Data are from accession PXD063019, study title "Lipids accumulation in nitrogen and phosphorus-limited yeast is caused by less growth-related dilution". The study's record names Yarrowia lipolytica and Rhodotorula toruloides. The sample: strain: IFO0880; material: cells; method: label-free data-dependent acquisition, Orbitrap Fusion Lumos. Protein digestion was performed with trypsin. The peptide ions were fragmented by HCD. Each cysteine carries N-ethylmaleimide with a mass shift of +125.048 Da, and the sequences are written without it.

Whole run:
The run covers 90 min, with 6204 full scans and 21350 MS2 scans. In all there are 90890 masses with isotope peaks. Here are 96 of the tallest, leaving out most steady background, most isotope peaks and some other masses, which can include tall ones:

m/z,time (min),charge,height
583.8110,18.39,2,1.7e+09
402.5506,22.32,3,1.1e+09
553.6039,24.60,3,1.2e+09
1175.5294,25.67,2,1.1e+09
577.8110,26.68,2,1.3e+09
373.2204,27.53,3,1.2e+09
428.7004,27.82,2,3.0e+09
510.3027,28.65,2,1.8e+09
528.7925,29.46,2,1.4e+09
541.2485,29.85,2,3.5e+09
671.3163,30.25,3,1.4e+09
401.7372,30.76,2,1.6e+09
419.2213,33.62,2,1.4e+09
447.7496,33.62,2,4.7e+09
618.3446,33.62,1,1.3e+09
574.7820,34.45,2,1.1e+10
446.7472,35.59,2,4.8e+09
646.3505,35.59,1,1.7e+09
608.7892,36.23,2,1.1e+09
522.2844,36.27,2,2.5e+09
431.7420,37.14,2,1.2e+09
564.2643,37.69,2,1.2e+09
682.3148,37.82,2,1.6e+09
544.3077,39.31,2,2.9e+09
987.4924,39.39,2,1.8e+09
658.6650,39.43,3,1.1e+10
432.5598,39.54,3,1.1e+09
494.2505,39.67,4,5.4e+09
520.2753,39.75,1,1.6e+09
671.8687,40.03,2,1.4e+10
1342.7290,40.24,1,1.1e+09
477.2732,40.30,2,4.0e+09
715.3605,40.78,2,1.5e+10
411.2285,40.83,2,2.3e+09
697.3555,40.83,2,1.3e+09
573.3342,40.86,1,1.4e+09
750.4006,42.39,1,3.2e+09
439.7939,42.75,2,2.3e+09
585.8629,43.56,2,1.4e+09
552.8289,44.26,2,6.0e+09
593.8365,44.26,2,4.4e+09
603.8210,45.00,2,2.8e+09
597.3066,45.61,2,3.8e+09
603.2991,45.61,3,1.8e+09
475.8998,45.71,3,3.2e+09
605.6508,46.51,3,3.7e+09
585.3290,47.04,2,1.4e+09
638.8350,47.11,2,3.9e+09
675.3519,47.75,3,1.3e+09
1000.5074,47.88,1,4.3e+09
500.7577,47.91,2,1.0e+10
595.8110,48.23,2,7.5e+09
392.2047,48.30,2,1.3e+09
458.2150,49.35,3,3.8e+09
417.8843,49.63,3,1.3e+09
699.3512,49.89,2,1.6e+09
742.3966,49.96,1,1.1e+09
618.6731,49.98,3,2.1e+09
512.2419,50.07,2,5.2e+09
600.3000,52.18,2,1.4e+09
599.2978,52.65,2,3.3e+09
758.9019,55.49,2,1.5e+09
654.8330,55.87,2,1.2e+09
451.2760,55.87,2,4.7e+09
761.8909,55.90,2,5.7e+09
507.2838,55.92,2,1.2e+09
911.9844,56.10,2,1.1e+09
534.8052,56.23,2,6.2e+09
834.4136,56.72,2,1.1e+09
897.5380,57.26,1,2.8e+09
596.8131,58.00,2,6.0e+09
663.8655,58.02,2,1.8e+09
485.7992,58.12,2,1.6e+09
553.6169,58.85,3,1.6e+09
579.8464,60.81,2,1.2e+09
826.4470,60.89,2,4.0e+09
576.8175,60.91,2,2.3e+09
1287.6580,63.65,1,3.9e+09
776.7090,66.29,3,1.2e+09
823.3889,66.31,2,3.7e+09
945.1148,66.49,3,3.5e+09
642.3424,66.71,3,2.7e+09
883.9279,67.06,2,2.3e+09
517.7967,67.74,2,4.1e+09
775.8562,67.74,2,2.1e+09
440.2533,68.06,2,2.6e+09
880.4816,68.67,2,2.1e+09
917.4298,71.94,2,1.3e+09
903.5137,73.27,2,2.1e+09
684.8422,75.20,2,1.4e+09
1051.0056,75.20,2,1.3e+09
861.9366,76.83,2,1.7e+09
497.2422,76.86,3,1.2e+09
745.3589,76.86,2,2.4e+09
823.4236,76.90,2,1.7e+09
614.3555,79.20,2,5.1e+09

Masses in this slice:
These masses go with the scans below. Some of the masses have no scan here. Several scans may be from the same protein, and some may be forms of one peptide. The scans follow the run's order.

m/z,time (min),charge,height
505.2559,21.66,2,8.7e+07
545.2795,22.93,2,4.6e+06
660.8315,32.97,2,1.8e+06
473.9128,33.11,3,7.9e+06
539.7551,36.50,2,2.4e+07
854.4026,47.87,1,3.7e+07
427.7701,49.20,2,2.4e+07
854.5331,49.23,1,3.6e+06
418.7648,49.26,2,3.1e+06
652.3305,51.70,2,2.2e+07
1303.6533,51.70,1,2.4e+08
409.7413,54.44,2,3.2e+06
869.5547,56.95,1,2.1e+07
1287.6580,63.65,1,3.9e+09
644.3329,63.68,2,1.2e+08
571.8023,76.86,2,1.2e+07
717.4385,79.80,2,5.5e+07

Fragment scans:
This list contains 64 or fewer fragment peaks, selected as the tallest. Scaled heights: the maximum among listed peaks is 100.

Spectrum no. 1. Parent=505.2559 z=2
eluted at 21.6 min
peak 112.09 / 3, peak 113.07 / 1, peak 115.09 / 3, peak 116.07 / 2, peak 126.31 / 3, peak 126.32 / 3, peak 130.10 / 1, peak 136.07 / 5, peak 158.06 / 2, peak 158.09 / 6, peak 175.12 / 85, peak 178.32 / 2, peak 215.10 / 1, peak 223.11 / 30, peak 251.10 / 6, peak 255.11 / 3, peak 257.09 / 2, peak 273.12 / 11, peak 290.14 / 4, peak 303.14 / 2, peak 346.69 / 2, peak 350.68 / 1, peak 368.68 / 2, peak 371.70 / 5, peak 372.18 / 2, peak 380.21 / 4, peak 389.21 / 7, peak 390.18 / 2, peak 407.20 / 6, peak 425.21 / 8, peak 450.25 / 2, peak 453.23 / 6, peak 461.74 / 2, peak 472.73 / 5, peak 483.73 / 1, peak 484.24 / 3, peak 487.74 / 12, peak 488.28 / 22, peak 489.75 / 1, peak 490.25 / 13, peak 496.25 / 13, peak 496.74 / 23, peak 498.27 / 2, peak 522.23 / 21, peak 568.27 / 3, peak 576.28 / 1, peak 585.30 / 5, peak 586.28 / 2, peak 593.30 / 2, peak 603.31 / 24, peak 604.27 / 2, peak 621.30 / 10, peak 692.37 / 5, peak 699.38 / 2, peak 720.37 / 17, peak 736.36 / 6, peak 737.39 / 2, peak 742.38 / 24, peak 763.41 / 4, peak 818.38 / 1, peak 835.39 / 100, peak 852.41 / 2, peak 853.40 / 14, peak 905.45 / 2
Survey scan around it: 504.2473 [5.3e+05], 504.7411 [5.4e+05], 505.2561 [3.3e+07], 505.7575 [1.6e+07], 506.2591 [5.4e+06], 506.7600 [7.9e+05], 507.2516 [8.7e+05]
Putative peptide: SYRDVVDR
Estimated probability: 99%
Source protein: 60S ribosomal protein l16 (Rt10032_c16g5625, A0A511KMK3)
Fragment assignments: 112.09: R-NH3 immonium | 136.07: Y immonium | 158.09: y1-NH3 | 175.12: y1 | 215.10: internal-DV | 223.11: a2 | 251.10: b2 | 273.12: y2-NH3 | 290.14: y2 | 371.70: y6-NH3 2+ | 372.18: y3-NH3 | 380.21: y6 2+ | 389.21: y3 | 390.18: b3-NH3 | 407.20: b3 | 453.23: y7-NH3 2+ | 461.74: y7 2+ | 488.28: y4 | 496.25: parent-H2O 2+ | 496.74: parent-NH3 2+ | 522.23: b4 | 585.30: y5-H2O | 586.28: y5-NH3 | 593.30: a5 | 603.31: y5 | 604.27: b5-NH3 | 621.30: b5 | 692.37: a6 | 720.37: b6 | 742.38: y6-NH3 | 835.39: b7 | 905.45: y7-NH3

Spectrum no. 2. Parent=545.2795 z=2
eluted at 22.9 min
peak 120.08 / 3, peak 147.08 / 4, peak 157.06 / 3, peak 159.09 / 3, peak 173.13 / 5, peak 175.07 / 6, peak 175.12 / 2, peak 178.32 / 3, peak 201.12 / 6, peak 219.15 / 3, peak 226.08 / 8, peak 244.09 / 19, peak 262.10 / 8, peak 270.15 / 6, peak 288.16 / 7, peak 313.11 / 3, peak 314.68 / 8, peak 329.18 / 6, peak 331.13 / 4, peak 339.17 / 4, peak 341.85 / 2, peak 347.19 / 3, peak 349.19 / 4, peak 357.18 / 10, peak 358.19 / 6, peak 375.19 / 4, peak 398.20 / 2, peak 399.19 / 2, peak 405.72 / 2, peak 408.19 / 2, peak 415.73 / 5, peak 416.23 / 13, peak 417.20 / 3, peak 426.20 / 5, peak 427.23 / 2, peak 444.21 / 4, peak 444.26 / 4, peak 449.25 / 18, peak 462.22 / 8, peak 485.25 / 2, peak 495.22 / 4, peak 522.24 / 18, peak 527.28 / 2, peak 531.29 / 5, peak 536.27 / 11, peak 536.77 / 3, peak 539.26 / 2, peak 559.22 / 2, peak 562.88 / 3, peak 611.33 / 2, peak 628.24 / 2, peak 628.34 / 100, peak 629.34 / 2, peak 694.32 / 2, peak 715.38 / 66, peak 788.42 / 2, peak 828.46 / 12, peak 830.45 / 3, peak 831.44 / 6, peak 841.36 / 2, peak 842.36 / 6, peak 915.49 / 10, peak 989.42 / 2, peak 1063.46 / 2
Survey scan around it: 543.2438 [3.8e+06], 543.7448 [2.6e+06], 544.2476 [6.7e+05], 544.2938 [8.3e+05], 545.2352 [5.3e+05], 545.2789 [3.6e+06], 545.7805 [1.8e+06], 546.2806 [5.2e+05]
Putative peptide: SSSLSPSPATR
Estimated probability: 99%
Source protein: BY PROTMAP: gi|342321552|gb|EGU13485.1| Autotransporter-associated beta strand repeat protein [Rhodotorula glutinis ATCC 204091] (FGENESH: predicted gene_8.252, A0A0K3CMX5)
Fragment assignments: 147.08: a2 | 157.06: b2-H2O | 173.13: internal-SL-CO | 175.07: b2 | 175.12: y1 | 201.12: internal-SL | 244.09: b3-H2O | 262.10: b3 | 270.15: internal-PAT | 288.16: internal-SSL | 314.68: y6 2+ | 349.19: y7-H2O 2+ | 357.18: b4-H2O | 358.19: y7 2+ | 375.19: b4 | 427.23: y4-NH3 | 444.21: b5-H2O | 444.26: y4 | 449.25: y9-H2O 2+ | 462.22: b5 | 531.29: y5 | 536.27: parent-H2O 2+ | 536.77: parent-NH3 2+ | 611.33: y6-NH3 | 628.34: y6 | 715.38: y7 | 828.46: y8 | 915.49: y9

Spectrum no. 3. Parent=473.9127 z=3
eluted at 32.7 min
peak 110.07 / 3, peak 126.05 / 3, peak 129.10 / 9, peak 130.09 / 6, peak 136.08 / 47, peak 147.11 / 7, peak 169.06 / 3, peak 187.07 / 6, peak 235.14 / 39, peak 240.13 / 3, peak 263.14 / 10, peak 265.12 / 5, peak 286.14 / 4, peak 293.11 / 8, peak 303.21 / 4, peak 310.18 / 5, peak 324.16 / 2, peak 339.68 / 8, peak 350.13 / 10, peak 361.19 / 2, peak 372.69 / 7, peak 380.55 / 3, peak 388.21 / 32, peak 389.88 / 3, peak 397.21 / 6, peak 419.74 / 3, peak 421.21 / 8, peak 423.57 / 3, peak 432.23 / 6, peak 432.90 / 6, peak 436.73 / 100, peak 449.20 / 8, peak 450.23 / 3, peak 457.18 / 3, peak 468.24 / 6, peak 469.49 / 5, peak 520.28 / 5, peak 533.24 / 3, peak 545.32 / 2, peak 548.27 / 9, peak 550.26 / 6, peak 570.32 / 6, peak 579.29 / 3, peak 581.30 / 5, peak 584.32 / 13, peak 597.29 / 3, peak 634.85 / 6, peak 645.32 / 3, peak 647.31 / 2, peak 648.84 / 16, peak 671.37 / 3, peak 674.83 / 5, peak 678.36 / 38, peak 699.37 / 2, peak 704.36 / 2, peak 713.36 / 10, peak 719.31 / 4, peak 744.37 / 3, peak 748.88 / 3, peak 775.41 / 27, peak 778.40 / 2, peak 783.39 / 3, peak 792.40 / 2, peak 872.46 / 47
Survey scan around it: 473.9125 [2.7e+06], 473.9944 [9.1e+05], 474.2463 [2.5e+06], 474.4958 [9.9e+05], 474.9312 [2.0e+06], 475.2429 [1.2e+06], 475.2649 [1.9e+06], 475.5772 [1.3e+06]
Putative peptide: VYEGVPPPYDRK
Estimated probability: 99%
Source protein: 60S ribosomal protein l16 (Rt10032_c16g5625, A0A511KMK3)
Fragment assignments: 129.10: y1-H2O | 130.09: y1-NH3 | 136.08: Y immonium | 147.11: y1 | 169.06: internal-EG-H2O | 187.07: internal-EG | 235.14: a2 | 263.14: b2 | 265.12: internal-YE-CO | 286.14: internal-EGV | 293.11: internal-YE | 303.21: y2 | 339.68: y5 2+ | 350.13: internal-YEG | 388.21: y6 2+ | 421.21: a4 | 436.73: y7 2+ | 449.20: b4 | 520.28: a5 | 548.27: b5 | 581.30: y4 | 645.32: b6 | 678.36: y5 | 775.41: y6 | 872.46: y7

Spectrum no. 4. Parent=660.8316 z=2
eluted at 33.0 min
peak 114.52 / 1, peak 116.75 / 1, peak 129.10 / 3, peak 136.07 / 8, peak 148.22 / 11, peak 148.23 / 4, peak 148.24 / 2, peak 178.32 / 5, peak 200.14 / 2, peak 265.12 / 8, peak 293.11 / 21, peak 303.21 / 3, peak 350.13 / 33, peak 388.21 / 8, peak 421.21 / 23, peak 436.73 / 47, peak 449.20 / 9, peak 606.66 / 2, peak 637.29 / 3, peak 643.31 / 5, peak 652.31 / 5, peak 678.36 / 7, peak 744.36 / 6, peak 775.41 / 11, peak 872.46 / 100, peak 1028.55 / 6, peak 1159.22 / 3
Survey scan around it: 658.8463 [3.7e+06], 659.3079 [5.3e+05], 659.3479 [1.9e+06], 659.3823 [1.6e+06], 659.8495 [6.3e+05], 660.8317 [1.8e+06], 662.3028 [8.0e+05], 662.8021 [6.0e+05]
Against scan 3, the neutral mass is about 99.07 Da lighter. The peaks in common include scan 3's y2, y5, y6, y6 2+, y7 and y7 2+. Moved by the same mass: scan 3's b4 to 350.13 (b3 here), b5 to 449.20 (b4 here).
Putative peptide: YEGVPPPYDRK
Estimated probability: 99%
Source protein: 60S ribosomal protein l16 (Rt10032_c16g5625, A0A511KMK3)
Fragment assignments: 129.10: y1-H2O | 136.07: Y immonium | 265.12: a2 | 293.11: b2 | 303.21: y2 | 350.13: b3 | 388.21: y6 2+ | 421.21: a4 | 436.73: y7 2+ | 449.20: b4 | 643.31: b6 | 678.36: y5 | 775.41: y6 | 872.46: y7 | 1028.55: y9

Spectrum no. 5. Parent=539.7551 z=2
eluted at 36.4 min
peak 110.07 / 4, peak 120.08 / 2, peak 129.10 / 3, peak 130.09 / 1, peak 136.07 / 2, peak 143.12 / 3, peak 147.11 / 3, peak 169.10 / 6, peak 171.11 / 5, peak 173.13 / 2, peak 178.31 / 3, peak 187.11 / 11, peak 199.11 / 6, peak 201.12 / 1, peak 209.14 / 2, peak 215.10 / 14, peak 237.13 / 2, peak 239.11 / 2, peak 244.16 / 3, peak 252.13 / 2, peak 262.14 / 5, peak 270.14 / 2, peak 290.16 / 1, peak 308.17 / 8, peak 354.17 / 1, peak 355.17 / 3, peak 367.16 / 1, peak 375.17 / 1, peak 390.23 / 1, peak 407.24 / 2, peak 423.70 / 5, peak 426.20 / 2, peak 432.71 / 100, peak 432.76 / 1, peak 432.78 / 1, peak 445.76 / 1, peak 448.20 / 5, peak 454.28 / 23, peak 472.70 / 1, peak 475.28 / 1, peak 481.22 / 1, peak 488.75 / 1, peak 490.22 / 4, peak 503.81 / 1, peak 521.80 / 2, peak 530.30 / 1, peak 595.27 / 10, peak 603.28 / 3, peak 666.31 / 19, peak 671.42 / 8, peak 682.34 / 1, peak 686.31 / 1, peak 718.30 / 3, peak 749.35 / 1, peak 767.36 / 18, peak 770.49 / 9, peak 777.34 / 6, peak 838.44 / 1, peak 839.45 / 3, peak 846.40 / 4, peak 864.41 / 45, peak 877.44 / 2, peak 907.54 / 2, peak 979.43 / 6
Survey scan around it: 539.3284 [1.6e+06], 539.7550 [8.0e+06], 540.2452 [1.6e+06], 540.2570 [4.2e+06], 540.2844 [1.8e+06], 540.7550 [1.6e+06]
Putative peptide: VDPTAFGEDK
Estimated probability: 99%
Source protein: Uncharacterized protein (FGENESH: predicted gene_14.201, A0A0K3CQR2)
Fragment assignments: 120.08: F immonium | 129.10: y1-H2O | 130.09: y1-NH3 | 147.11: y1 | 171.11: internal-PT-CO | 187.11: a2 | 199.11: internal-PT | 215.10: b2 | 252.13: internal-PTA-H2O | 262.14: y2 | 270.14: internal-PTA | 375.17: y7-H2O 2+ | 423.70: y8-H2O 2+ | 432.71: y8 2+ | 448.20: y4 | 481.22: y9-H2O 2+ | 490.22: y9 2+ | 595.27: y5 | 603.28: internal-PTAFGE | 666.31: y6 | 749.35: y7-H2O | 767.36: y7 | 846.40: y8-H2O | 864.41: y8 | 979.43: y9

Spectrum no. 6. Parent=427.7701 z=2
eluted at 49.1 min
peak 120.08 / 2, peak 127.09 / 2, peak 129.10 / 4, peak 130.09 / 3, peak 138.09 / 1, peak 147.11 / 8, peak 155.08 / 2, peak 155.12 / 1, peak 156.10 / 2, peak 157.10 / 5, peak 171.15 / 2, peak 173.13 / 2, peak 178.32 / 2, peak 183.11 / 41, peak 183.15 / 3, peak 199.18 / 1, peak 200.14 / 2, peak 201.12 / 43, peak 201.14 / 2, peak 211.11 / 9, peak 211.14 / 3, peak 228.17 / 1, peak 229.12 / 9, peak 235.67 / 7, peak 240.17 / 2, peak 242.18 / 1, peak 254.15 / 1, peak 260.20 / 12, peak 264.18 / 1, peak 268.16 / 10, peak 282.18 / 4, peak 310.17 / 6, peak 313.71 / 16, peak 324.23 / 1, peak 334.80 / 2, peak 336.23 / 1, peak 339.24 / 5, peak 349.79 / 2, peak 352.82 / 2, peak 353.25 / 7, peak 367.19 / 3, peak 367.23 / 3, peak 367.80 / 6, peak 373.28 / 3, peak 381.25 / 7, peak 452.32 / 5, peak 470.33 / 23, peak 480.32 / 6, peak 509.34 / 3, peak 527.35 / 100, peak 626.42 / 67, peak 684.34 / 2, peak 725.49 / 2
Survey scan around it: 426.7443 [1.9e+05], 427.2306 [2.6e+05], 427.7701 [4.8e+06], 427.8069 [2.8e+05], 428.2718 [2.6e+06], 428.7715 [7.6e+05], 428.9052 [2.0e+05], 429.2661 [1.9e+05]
Putative peptide: EVVGPLLK
Estimated probability: 99%
Source protein: BY PROTMAP: gi|472588017|gb|EMS25513.1| PH domain containing protein [Rhodosporidium toruloides NP11] gi|647401479|emb|CDR47744.1| RHTO0S15e01442g1_1 [Rhodosporidium toruloides] (FGENESH: predicted gene_7.474, A0A0K3CH19)
Fragment assignments: 127.09: internal-GP-CO | 129.10: y1-H2O | 130.09: y1-NH3 | 147.11: y1 | 155.08: internal-GP | 157.10: internal-VG | 183.15: internal-PL-CO | 201.12: a2 | 211.11: b2-H2O | 211.14: internal-PL | 229.12: b2 | 235.67: y4 2+ | 242.18: y2-H2O | 254.15: internal-VGP | 260.20: y2 | 264.18: y5 2+ | 268.16: internal-GPL | 310.17: b3-H2O | 313.71: y6 2+ | 324.23: internal-PLL | 367.19: b4-H2O | 367.23: internal-VGPL | 373.28: y3 | 381.25: internal-GPLL | 452.32: y4-H2O | 470.33: y4 | 527.35: y5 | 626.42: y6 | 725.49: y7

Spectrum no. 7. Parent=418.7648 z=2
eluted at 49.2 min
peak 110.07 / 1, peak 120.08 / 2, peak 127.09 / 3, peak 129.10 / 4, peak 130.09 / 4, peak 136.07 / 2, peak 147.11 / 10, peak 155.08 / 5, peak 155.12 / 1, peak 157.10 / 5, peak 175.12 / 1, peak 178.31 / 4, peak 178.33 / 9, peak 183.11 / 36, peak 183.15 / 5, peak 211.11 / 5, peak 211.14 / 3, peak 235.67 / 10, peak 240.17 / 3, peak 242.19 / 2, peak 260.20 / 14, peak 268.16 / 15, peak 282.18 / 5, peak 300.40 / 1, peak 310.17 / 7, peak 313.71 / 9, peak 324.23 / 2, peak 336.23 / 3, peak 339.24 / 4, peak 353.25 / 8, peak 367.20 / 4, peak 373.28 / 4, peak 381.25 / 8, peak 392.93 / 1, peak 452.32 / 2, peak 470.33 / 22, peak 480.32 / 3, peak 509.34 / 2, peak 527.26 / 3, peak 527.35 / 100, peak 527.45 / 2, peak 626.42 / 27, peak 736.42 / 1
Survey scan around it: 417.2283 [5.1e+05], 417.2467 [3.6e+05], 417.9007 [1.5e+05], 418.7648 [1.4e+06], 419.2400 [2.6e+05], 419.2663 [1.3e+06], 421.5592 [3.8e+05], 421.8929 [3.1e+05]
Against scan 6, this peptide measures about 18.01 Da lighter. The peaks in common include scan 6's y1, y2, y3, y4, y4 2+, y5, y6 and y6 2+. Moved by the same mass: scan 6's b2 to 211.11.
Putative peptide: [Glu->pyro-Glu]-EVVGPLLK
Estimated probability: 75%
Source protein: BY PROTMAP: gi|472588017|gb|EMS25513.1| PH domain containing protein [Rhodosporidium toruloides NP11] gi|647401479|emb|CDR47744.1| RHTO0S15e01442g1_1 [Rhodosporidium toruloides] (FGENESH: predicted gene_7.474, A0A0K3CH19), if the peptide is right
Fragment assignments: 127.09: internal-GP-CO | 129.10: y1-H2O | 130.09: y1-NH3 | 147.11: y1 | 155.08: internal-GP | 157.10: internal-VG | 183.11: a2 | 183.15: internal-PL-CO | 211.11: b2 | 211.14: internal-PL | 235.67: y4 2+ | 242.19: y2-H2O | 260.20: y2 | 268.16: internal-GPL | 282.18: a3 | 310.17: b3 | 313.71: y6 2+ | 324.23: internal-PLL | 367.20: b4 | 373.28: y3 | 381.25: internal-GPLL | 452.32: y4-H2O | 470.33: y4 | 527.35: y5 | 626.42: y6

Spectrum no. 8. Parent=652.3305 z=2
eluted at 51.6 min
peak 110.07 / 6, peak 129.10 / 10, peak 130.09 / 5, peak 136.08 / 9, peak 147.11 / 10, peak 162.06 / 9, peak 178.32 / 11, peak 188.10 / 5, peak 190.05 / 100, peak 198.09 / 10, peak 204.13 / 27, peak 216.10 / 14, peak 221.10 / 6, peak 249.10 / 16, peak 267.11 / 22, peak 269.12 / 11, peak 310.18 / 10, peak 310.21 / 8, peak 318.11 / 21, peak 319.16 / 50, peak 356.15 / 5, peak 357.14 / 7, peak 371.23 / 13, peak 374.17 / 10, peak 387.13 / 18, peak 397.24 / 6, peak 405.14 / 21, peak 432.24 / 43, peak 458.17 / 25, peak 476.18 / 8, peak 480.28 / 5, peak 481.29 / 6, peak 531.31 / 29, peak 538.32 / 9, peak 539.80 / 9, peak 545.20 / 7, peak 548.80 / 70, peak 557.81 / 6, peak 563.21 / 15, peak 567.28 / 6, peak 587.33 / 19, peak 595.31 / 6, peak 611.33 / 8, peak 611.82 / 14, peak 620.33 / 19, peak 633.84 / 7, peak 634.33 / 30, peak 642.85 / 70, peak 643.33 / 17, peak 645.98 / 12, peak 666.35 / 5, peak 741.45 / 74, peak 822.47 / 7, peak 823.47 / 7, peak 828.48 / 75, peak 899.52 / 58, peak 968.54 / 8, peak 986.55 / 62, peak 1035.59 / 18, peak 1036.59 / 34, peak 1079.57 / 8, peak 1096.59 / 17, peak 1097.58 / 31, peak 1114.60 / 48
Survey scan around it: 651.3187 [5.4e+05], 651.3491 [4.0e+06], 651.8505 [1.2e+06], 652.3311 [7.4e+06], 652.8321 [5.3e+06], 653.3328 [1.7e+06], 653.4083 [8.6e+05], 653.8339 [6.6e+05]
Putative peptide: [Acetyl]-M[Oxidation]QSASPIVIDGK
Estimated probability: 99%
Source protein: 60S ribosomal protein l16 (Rt10032_c16g5625, A0A511KMK3)
Fragment assignments: 129.10: y1-H2O | 130.09: y1-NH3 | 147.11: y1 | 162.06: a1 | 188.10: internal-QS-CO | 190.05: b1 | 198.09: internal-QS-H2O | 204.13: y2 | 216.10: internal-QS | 310.21: internal-PIV | 318.11: b2 | 319.16: y3 | 371.23: y7 2+ | 374.17: internal-QSAS | 387.13: b3-H2O | 397.24: internal-SPIV | 405.14: b3 | 432.24: y4 | 458.17: b4-H2O | 476.18: b4 | 531.31: y5 | 538.32: internal-PIVID | 545.20: b5-H2O | 548.80: y11-H2O 2+ | 557.81: y11 2+ | 563.21: b5 | 620.33: parent-CH4SO 2+ | 741.45: y7 | 828.48: y8 | 899.52: y9 | 968.54: y10-H2O | 986.55: y10 | 1096.59: y11-H2O | 1097.58: y11-NH3 | 1114.60: y11

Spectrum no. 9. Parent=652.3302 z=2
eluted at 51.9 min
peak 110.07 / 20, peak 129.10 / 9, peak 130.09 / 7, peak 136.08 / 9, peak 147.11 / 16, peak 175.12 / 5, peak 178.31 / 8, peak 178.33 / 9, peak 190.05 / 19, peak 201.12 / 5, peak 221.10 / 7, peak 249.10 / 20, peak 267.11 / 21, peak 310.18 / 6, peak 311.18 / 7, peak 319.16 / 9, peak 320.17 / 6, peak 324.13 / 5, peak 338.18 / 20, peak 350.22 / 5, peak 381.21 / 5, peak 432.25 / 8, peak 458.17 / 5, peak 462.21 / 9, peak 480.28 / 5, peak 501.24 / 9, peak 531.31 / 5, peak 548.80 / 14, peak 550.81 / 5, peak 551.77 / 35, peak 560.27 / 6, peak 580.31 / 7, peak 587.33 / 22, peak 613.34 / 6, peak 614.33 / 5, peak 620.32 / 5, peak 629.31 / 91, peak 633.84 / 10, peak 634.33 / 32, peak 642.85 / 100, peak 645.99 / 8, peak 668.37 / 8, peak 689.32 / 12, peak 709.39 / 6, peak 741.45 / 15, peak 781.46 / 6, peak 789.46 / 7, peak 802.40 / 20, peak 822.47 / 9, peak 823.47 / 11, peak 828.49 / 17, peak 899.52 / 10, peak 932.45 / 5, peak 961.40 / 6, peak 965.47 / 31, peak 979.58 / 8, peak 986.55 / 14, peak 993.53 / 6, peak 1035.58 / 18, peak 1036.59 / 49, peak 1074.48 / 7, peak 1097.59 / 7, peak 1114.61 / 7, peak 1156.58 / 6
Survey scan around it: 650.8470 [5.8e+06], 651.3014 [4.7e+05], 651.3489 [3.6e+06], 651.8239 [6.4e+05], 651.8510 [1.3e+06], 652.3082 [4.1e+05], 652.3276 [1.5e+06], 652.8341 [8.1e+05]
The same precursor as scan 8 and at about the same time. Shared peaks include scan 8's y3, y4, y5, y7, y8, y9, y10 and y11.
Putative peptide: [Acetyl]-M[Oxidation]QSASPIVIDGK
Estimated probability: 99%
Source protein: 60S ribosomal protein l16 (Rt10032_c16g5625, A0A511KMK3)
Fragment assignments: 129.10: y1-H2O | 130.09: y1-NH3 | 147.11: y1 | 190.05: b1 | 319.16: y3 | 432.25: y4 | 458.17: b4-H2O | 531.31: y5 | 548.80: y11-H2O 2+ | 741.45: y7 | 828.49: y8 | 899.52: y9 | 986.55: y10 | 1097.59: y11-NH3 | 1114.61: y11

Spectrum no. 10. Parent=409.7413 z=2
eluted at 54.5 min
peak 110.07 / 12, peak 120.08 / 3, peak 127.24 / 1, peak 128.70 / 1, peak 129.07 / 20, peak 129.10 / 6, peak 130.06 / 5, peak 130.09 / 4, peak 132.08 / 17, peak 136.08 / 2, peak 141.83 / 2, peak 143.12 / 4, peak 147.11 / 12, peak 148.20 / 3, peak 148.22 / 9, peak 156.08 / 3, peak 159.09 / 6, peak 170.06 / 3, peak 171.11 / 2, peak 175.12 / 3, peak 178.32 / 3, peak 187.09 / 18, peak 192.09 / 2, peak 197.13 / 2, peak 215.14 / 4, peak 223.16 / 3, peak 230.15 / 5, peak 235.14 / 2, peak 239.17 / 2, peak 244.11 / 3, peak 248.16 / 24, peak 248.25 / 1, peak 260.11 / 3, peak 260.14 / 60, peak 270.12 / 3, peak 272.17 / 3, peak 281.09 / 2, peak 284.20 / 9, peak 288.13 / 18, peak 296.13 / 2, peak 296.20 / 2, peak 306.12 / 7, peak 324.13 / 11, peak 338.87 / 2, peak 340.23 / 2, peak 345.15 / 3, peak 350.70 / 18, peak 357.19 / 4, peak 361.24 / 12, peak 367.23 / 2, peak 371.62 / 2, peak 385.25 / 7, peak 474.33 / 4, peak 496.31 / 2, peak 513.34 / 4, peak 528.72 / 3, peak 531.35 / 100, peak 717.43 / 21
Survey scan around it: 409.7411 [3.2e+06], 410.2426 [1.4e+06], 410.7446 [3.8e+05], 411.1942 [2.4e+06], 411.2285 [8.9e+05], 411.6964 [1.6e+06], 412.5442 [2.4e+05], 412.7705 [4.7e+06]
Putative peptide: TWGLLTK
Estimated probability: 99%
Source protein: BY PROTMAP: gi|342319758|gb|EGU11705.1| putative Importin-alpha export receptor [Rhodotorula glutinis ATCC 204091] (FGENESH: predicted gene_6.484, A0A0K3CKF9)
Fragment assignments: 129.10: y1-H2O | 130.09: y1-NH3 | 143.12: internal-GL-CO | 147.11: y1 | 159.09: W immonium | 171.11: internal-GL | 197.13: internal-LT-H2O | 215.14: internal-LT | 230.15: y2-H2O | 244.11: internal-WG | 248.16: y2 | 260.14: a2 | 270.12: b2-H2O | 284.20: internal-GLL | 288.13: b2 | 345.15: b3 | 350.70: y6-NH3 2+ | 357.19: internal-WGL | 361.24: y3 | 385.25: internal-GLLT | 474.33: y4 | 513.34: y5-H2O | 531.35: y5 | 717.43: y6

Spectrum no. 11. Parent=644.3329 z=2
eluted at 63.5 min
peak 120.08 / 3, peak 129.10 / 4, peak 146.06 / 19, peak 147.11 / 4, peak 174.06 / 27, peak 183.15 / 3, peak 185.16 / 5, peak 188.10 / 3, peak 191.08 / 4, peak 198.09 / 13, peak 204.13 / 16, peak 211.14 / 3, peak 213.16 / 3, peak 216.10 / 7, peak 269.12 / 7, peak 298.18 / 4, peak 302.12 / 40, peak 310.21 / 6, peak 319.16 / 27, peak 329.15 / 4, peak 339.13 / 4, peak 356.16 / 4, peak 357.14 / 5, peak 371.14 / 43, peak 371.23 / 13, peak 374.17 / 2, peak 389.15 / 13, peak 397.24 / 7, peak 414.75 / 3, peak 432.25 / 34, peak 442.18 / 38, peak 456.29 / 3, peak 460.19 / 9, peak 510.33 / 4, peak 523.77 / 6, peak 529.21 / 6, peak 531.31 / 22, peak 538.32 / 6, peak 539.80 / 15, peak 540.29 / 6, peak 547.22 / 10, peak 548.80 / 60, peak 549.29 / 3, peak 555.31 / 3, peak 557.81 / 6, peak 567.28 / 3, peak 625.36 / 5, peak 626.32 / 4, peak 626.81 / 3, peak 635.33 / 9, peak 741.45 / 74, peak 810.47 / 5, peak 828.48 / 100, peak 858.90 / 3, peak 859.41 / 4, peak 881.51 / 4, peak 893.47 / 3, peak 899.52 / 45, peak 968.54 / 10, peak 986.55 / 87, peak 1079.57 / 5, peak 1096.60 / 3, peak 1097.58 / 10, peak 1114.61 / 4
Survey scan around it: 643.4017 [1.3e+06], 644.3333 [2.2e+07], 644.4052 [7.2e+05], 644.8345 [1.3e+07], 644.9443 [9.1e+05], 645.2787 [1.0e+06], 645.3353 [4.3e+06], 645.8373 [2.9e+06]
Compared with scan 9, the neutral mass is about 15.99 Da lighter. Recurring here: that scan's y3, y4, y5, y7, y8, y9, y10 and y11. Moved by the same mass: scan 9's b1 to 174.06.
Putative peptide: [Acetyl]-MQSASPIVIDGK
Estimated probability: 99%
Source protein: 60S ribosomal protein l16 (Rt10032_c16g5625, A0A511KMK3)
Fragment assignments: 129.10: y1-H2O | 146.06: a1 | 147.11: y1 | 174.06: b1 | 183.15: internal-PI-CO | 185.16: internal-IV-CO | 188.10: internal-QS-CO | 198.09: internal-QS-H2O | 204.13: y2 | 211.14: internal-PI | 213.16: internal-IV | 216.10: internal-QS | 298.18: internal-SPI | 302.12: b2 | 310.21: internal-PIV | 319.16: y3 | 371.14: b3-H2O | 371.23: y7 2+ | 374.17: internal-QSAS | 389.15: b3 | 397.24: internal-SPIV | 414.75: y8 2+ | 432.25: y4 | 442.18: b4-H2O | 460.19: b4 | 529.21: b5-H2O | 531.31: y5 | 538.32: internal-PIVID | 547.22: b5 | 548.80: y11-H2O 2+ | 557.81: y11 2+ | 635.33: parent-H2O 2+ | 741.45: y7 | 810.47: y8-H2O | 828.48: y8 | 881.51: y9-H2O | 899.52: y9 | 968.54: y10-H2O | 986.55: y10 | 1096.60: y11-H2O | 1097.58: y11-NH3 | 1114.61: y11

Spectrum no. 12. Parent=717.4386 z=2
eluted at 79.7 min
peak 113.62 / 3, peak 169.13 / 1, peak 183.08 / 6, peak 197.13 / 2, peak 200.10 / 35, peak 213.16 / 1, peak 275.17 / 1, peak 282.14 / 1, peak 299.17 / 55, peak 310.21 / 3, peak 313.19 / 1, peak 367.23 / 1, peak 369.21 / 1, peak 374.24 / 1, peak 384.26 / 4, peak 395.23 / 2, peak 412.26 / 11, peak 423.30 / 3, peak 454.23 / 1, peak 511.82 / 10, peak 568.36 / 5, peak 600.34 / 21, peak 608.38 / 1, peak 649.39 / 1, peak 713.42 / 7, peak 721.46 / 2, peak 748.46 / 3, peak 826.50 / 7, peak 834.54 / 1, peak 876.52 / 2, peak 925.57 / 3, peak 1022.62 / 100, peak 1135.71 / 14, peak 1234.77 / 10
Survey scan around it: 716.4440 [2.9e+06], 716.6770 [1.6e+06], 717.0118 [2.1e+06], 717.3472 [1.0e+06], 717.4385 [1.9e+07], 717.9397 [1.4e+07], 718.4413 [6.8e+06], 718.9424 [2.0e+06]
Putative peptide: AQVLPVLLPEVQK
Estimated probability: 99%
Source protein: BY PROTMAP: gi|342319758|gb|EGU11705.1| putative Importin-alpha export receptor [Rhodotorula glutinis ATCC 204091] (FGENESH: predicted gene_6.484, A0A0K3CKF9)
Fragment assignments: 169.13: internal-PV-CO | 183.08: b2-NH3 | 197.13: internal-PV | 200.10: b2 | 213.16: internal-VL | 275.17: y2 | 282.14: b3-NH3 | 299.17: b3 | 310.21: internal-VLP | 374.24: y3 | 384.26: a4 | 395.23: b4-NH3 | 412.26: b4 | 423.30: internal-LPVL | 454.23: internal-PEVQ | 511.82: y9 2+ | 568.36: y10 2+ | 600.34: y5 | 608.38: b6 | 649.39: internal-PVLLPE | 713.42: y6 | 721.46: b7 | 826.50: y7 | 834.54: b8 | 925.57: y8 | 1022.62: y9 | 1135.71: y10 | 1234.77: y11

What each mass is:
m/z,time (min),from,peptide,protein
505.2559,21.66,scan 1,SYRDVVDR,60S ribosomal protein l16 (A0A511KMK3)
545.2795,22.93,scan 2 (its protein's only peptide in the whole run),SSSLSPSPATR,BY PROTMAP: gi|342321552|gb|EGU13485.1| Autotransporter-associated beta strand repeat protein [Rhodotorula glutinis ATCC 204091] (A0A0K3CMX5) (rests on one peptide)
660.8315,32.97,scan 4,YEGVPPPYDRK,60S ribosomal protein l16 (A0A511KMK3)
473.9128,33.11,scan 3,VYEGVPPPYDRK,60S ribosomal protein l16 (A0A511KMK3)
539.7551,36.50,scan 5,VDPTAFGEDK,Uncharacterized protein (A0A0K3CQR2)
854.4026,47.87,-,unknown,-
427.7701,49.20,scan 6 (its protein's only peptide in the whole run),EVVGPLLK,BY PROTMAP: gi|472588017|gb|EMS25513.1| PH domain containing protein [Rhodosporidium toruloides NP11] gi|647401479|emb|CDR47744.1| RHTO0S15e01442g1_1 [Rhodosporidium toruloides] (A0A0K3CH19) (rests on one peptide)
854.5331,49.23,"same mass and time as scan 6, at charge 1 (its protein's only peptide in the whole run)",EVVGPLLK,BY PROTMAP: gi|472588017|gb|EMS25513.1| PH domain containing protein [Rhodosporidium toruloides NP11] gi|647401479|emb|CDR47744.1| RHTO0S15e01442g1_1 [Rhodosporidium toruloides] (A0A0K3CH19) (rests on one peptide)
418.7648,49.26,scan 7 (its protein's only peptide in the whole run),[Glu->pyro-Glu]-EVVGPLLK (uncertain),"BY PROTMAP: gi|472588017|gb|EMS25513.1| PH domain containing protein [Rhodosporidium toruloides NP11] gi|647401479|emb|CDR47744.1| RHTO0S15e01442g1_1 [Rhodosporidium toruloides] (A0A0K3CH19), if the peptide is right (rests on one peptide)"
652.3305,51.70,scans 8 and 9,[Acetyl]-M[Oxidation]QSASPIVIDGK,60S ribosomal protein l16 (A0A511KMK3)
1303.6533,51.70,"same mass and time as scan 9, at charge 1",[Acetyl]-M[Oxidation]QSASPIVIDGK,60S ribosomal protein l16 (A0A511KMK3)
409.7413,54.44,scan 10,TWGLLTK,BY PROTMAP: gi|342319758|gb|EGU11705.1| putative Importin-alpha export receptor [Rhodotorula glutinis ATCC 204091] (A0A0K3CKF9)
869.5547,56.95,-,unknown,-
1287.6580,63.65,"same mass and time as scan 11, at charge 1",[Acetyl]-MQSASPIVIDGK,60S ribosomal protein l16 (A0A511KMK3)
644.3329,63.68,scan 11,[Acetyl]-MQSASPIVIDGK,60S ribosomal protein l16 (A0A511KMK3)
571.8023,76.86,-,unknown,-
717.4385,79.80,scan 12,AQVLPVLLPEVQK,BY PROTMAP: gi|342319758|gb|EGU11705.1| putative Importin-alpha export receptor [Rhodotorula glutinis ATCC 204091] (A0A0K3CKF9)

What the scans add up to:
- Scans 1, 3, 4, 8, 9 and 11: 4 peptides of 60S ribosomal protein l16 (Rt10032_c16g5625, A0A511KMK3). These scans cover residues 9-20, 124-135 and 168-175 of its 220 residues.
- Scans 10 and 12: 2 peptides of BY PROTMAP: gi|342319758|gb|EGU11705.1| putative Importin-alpha export receptor [Rhodotorula glutinis ATCC 204091] (FGENESH: predicted gene_6.484, A0A0K3CKF9). These scans cover residues 338-344 and 870-882 of its 1023 residues.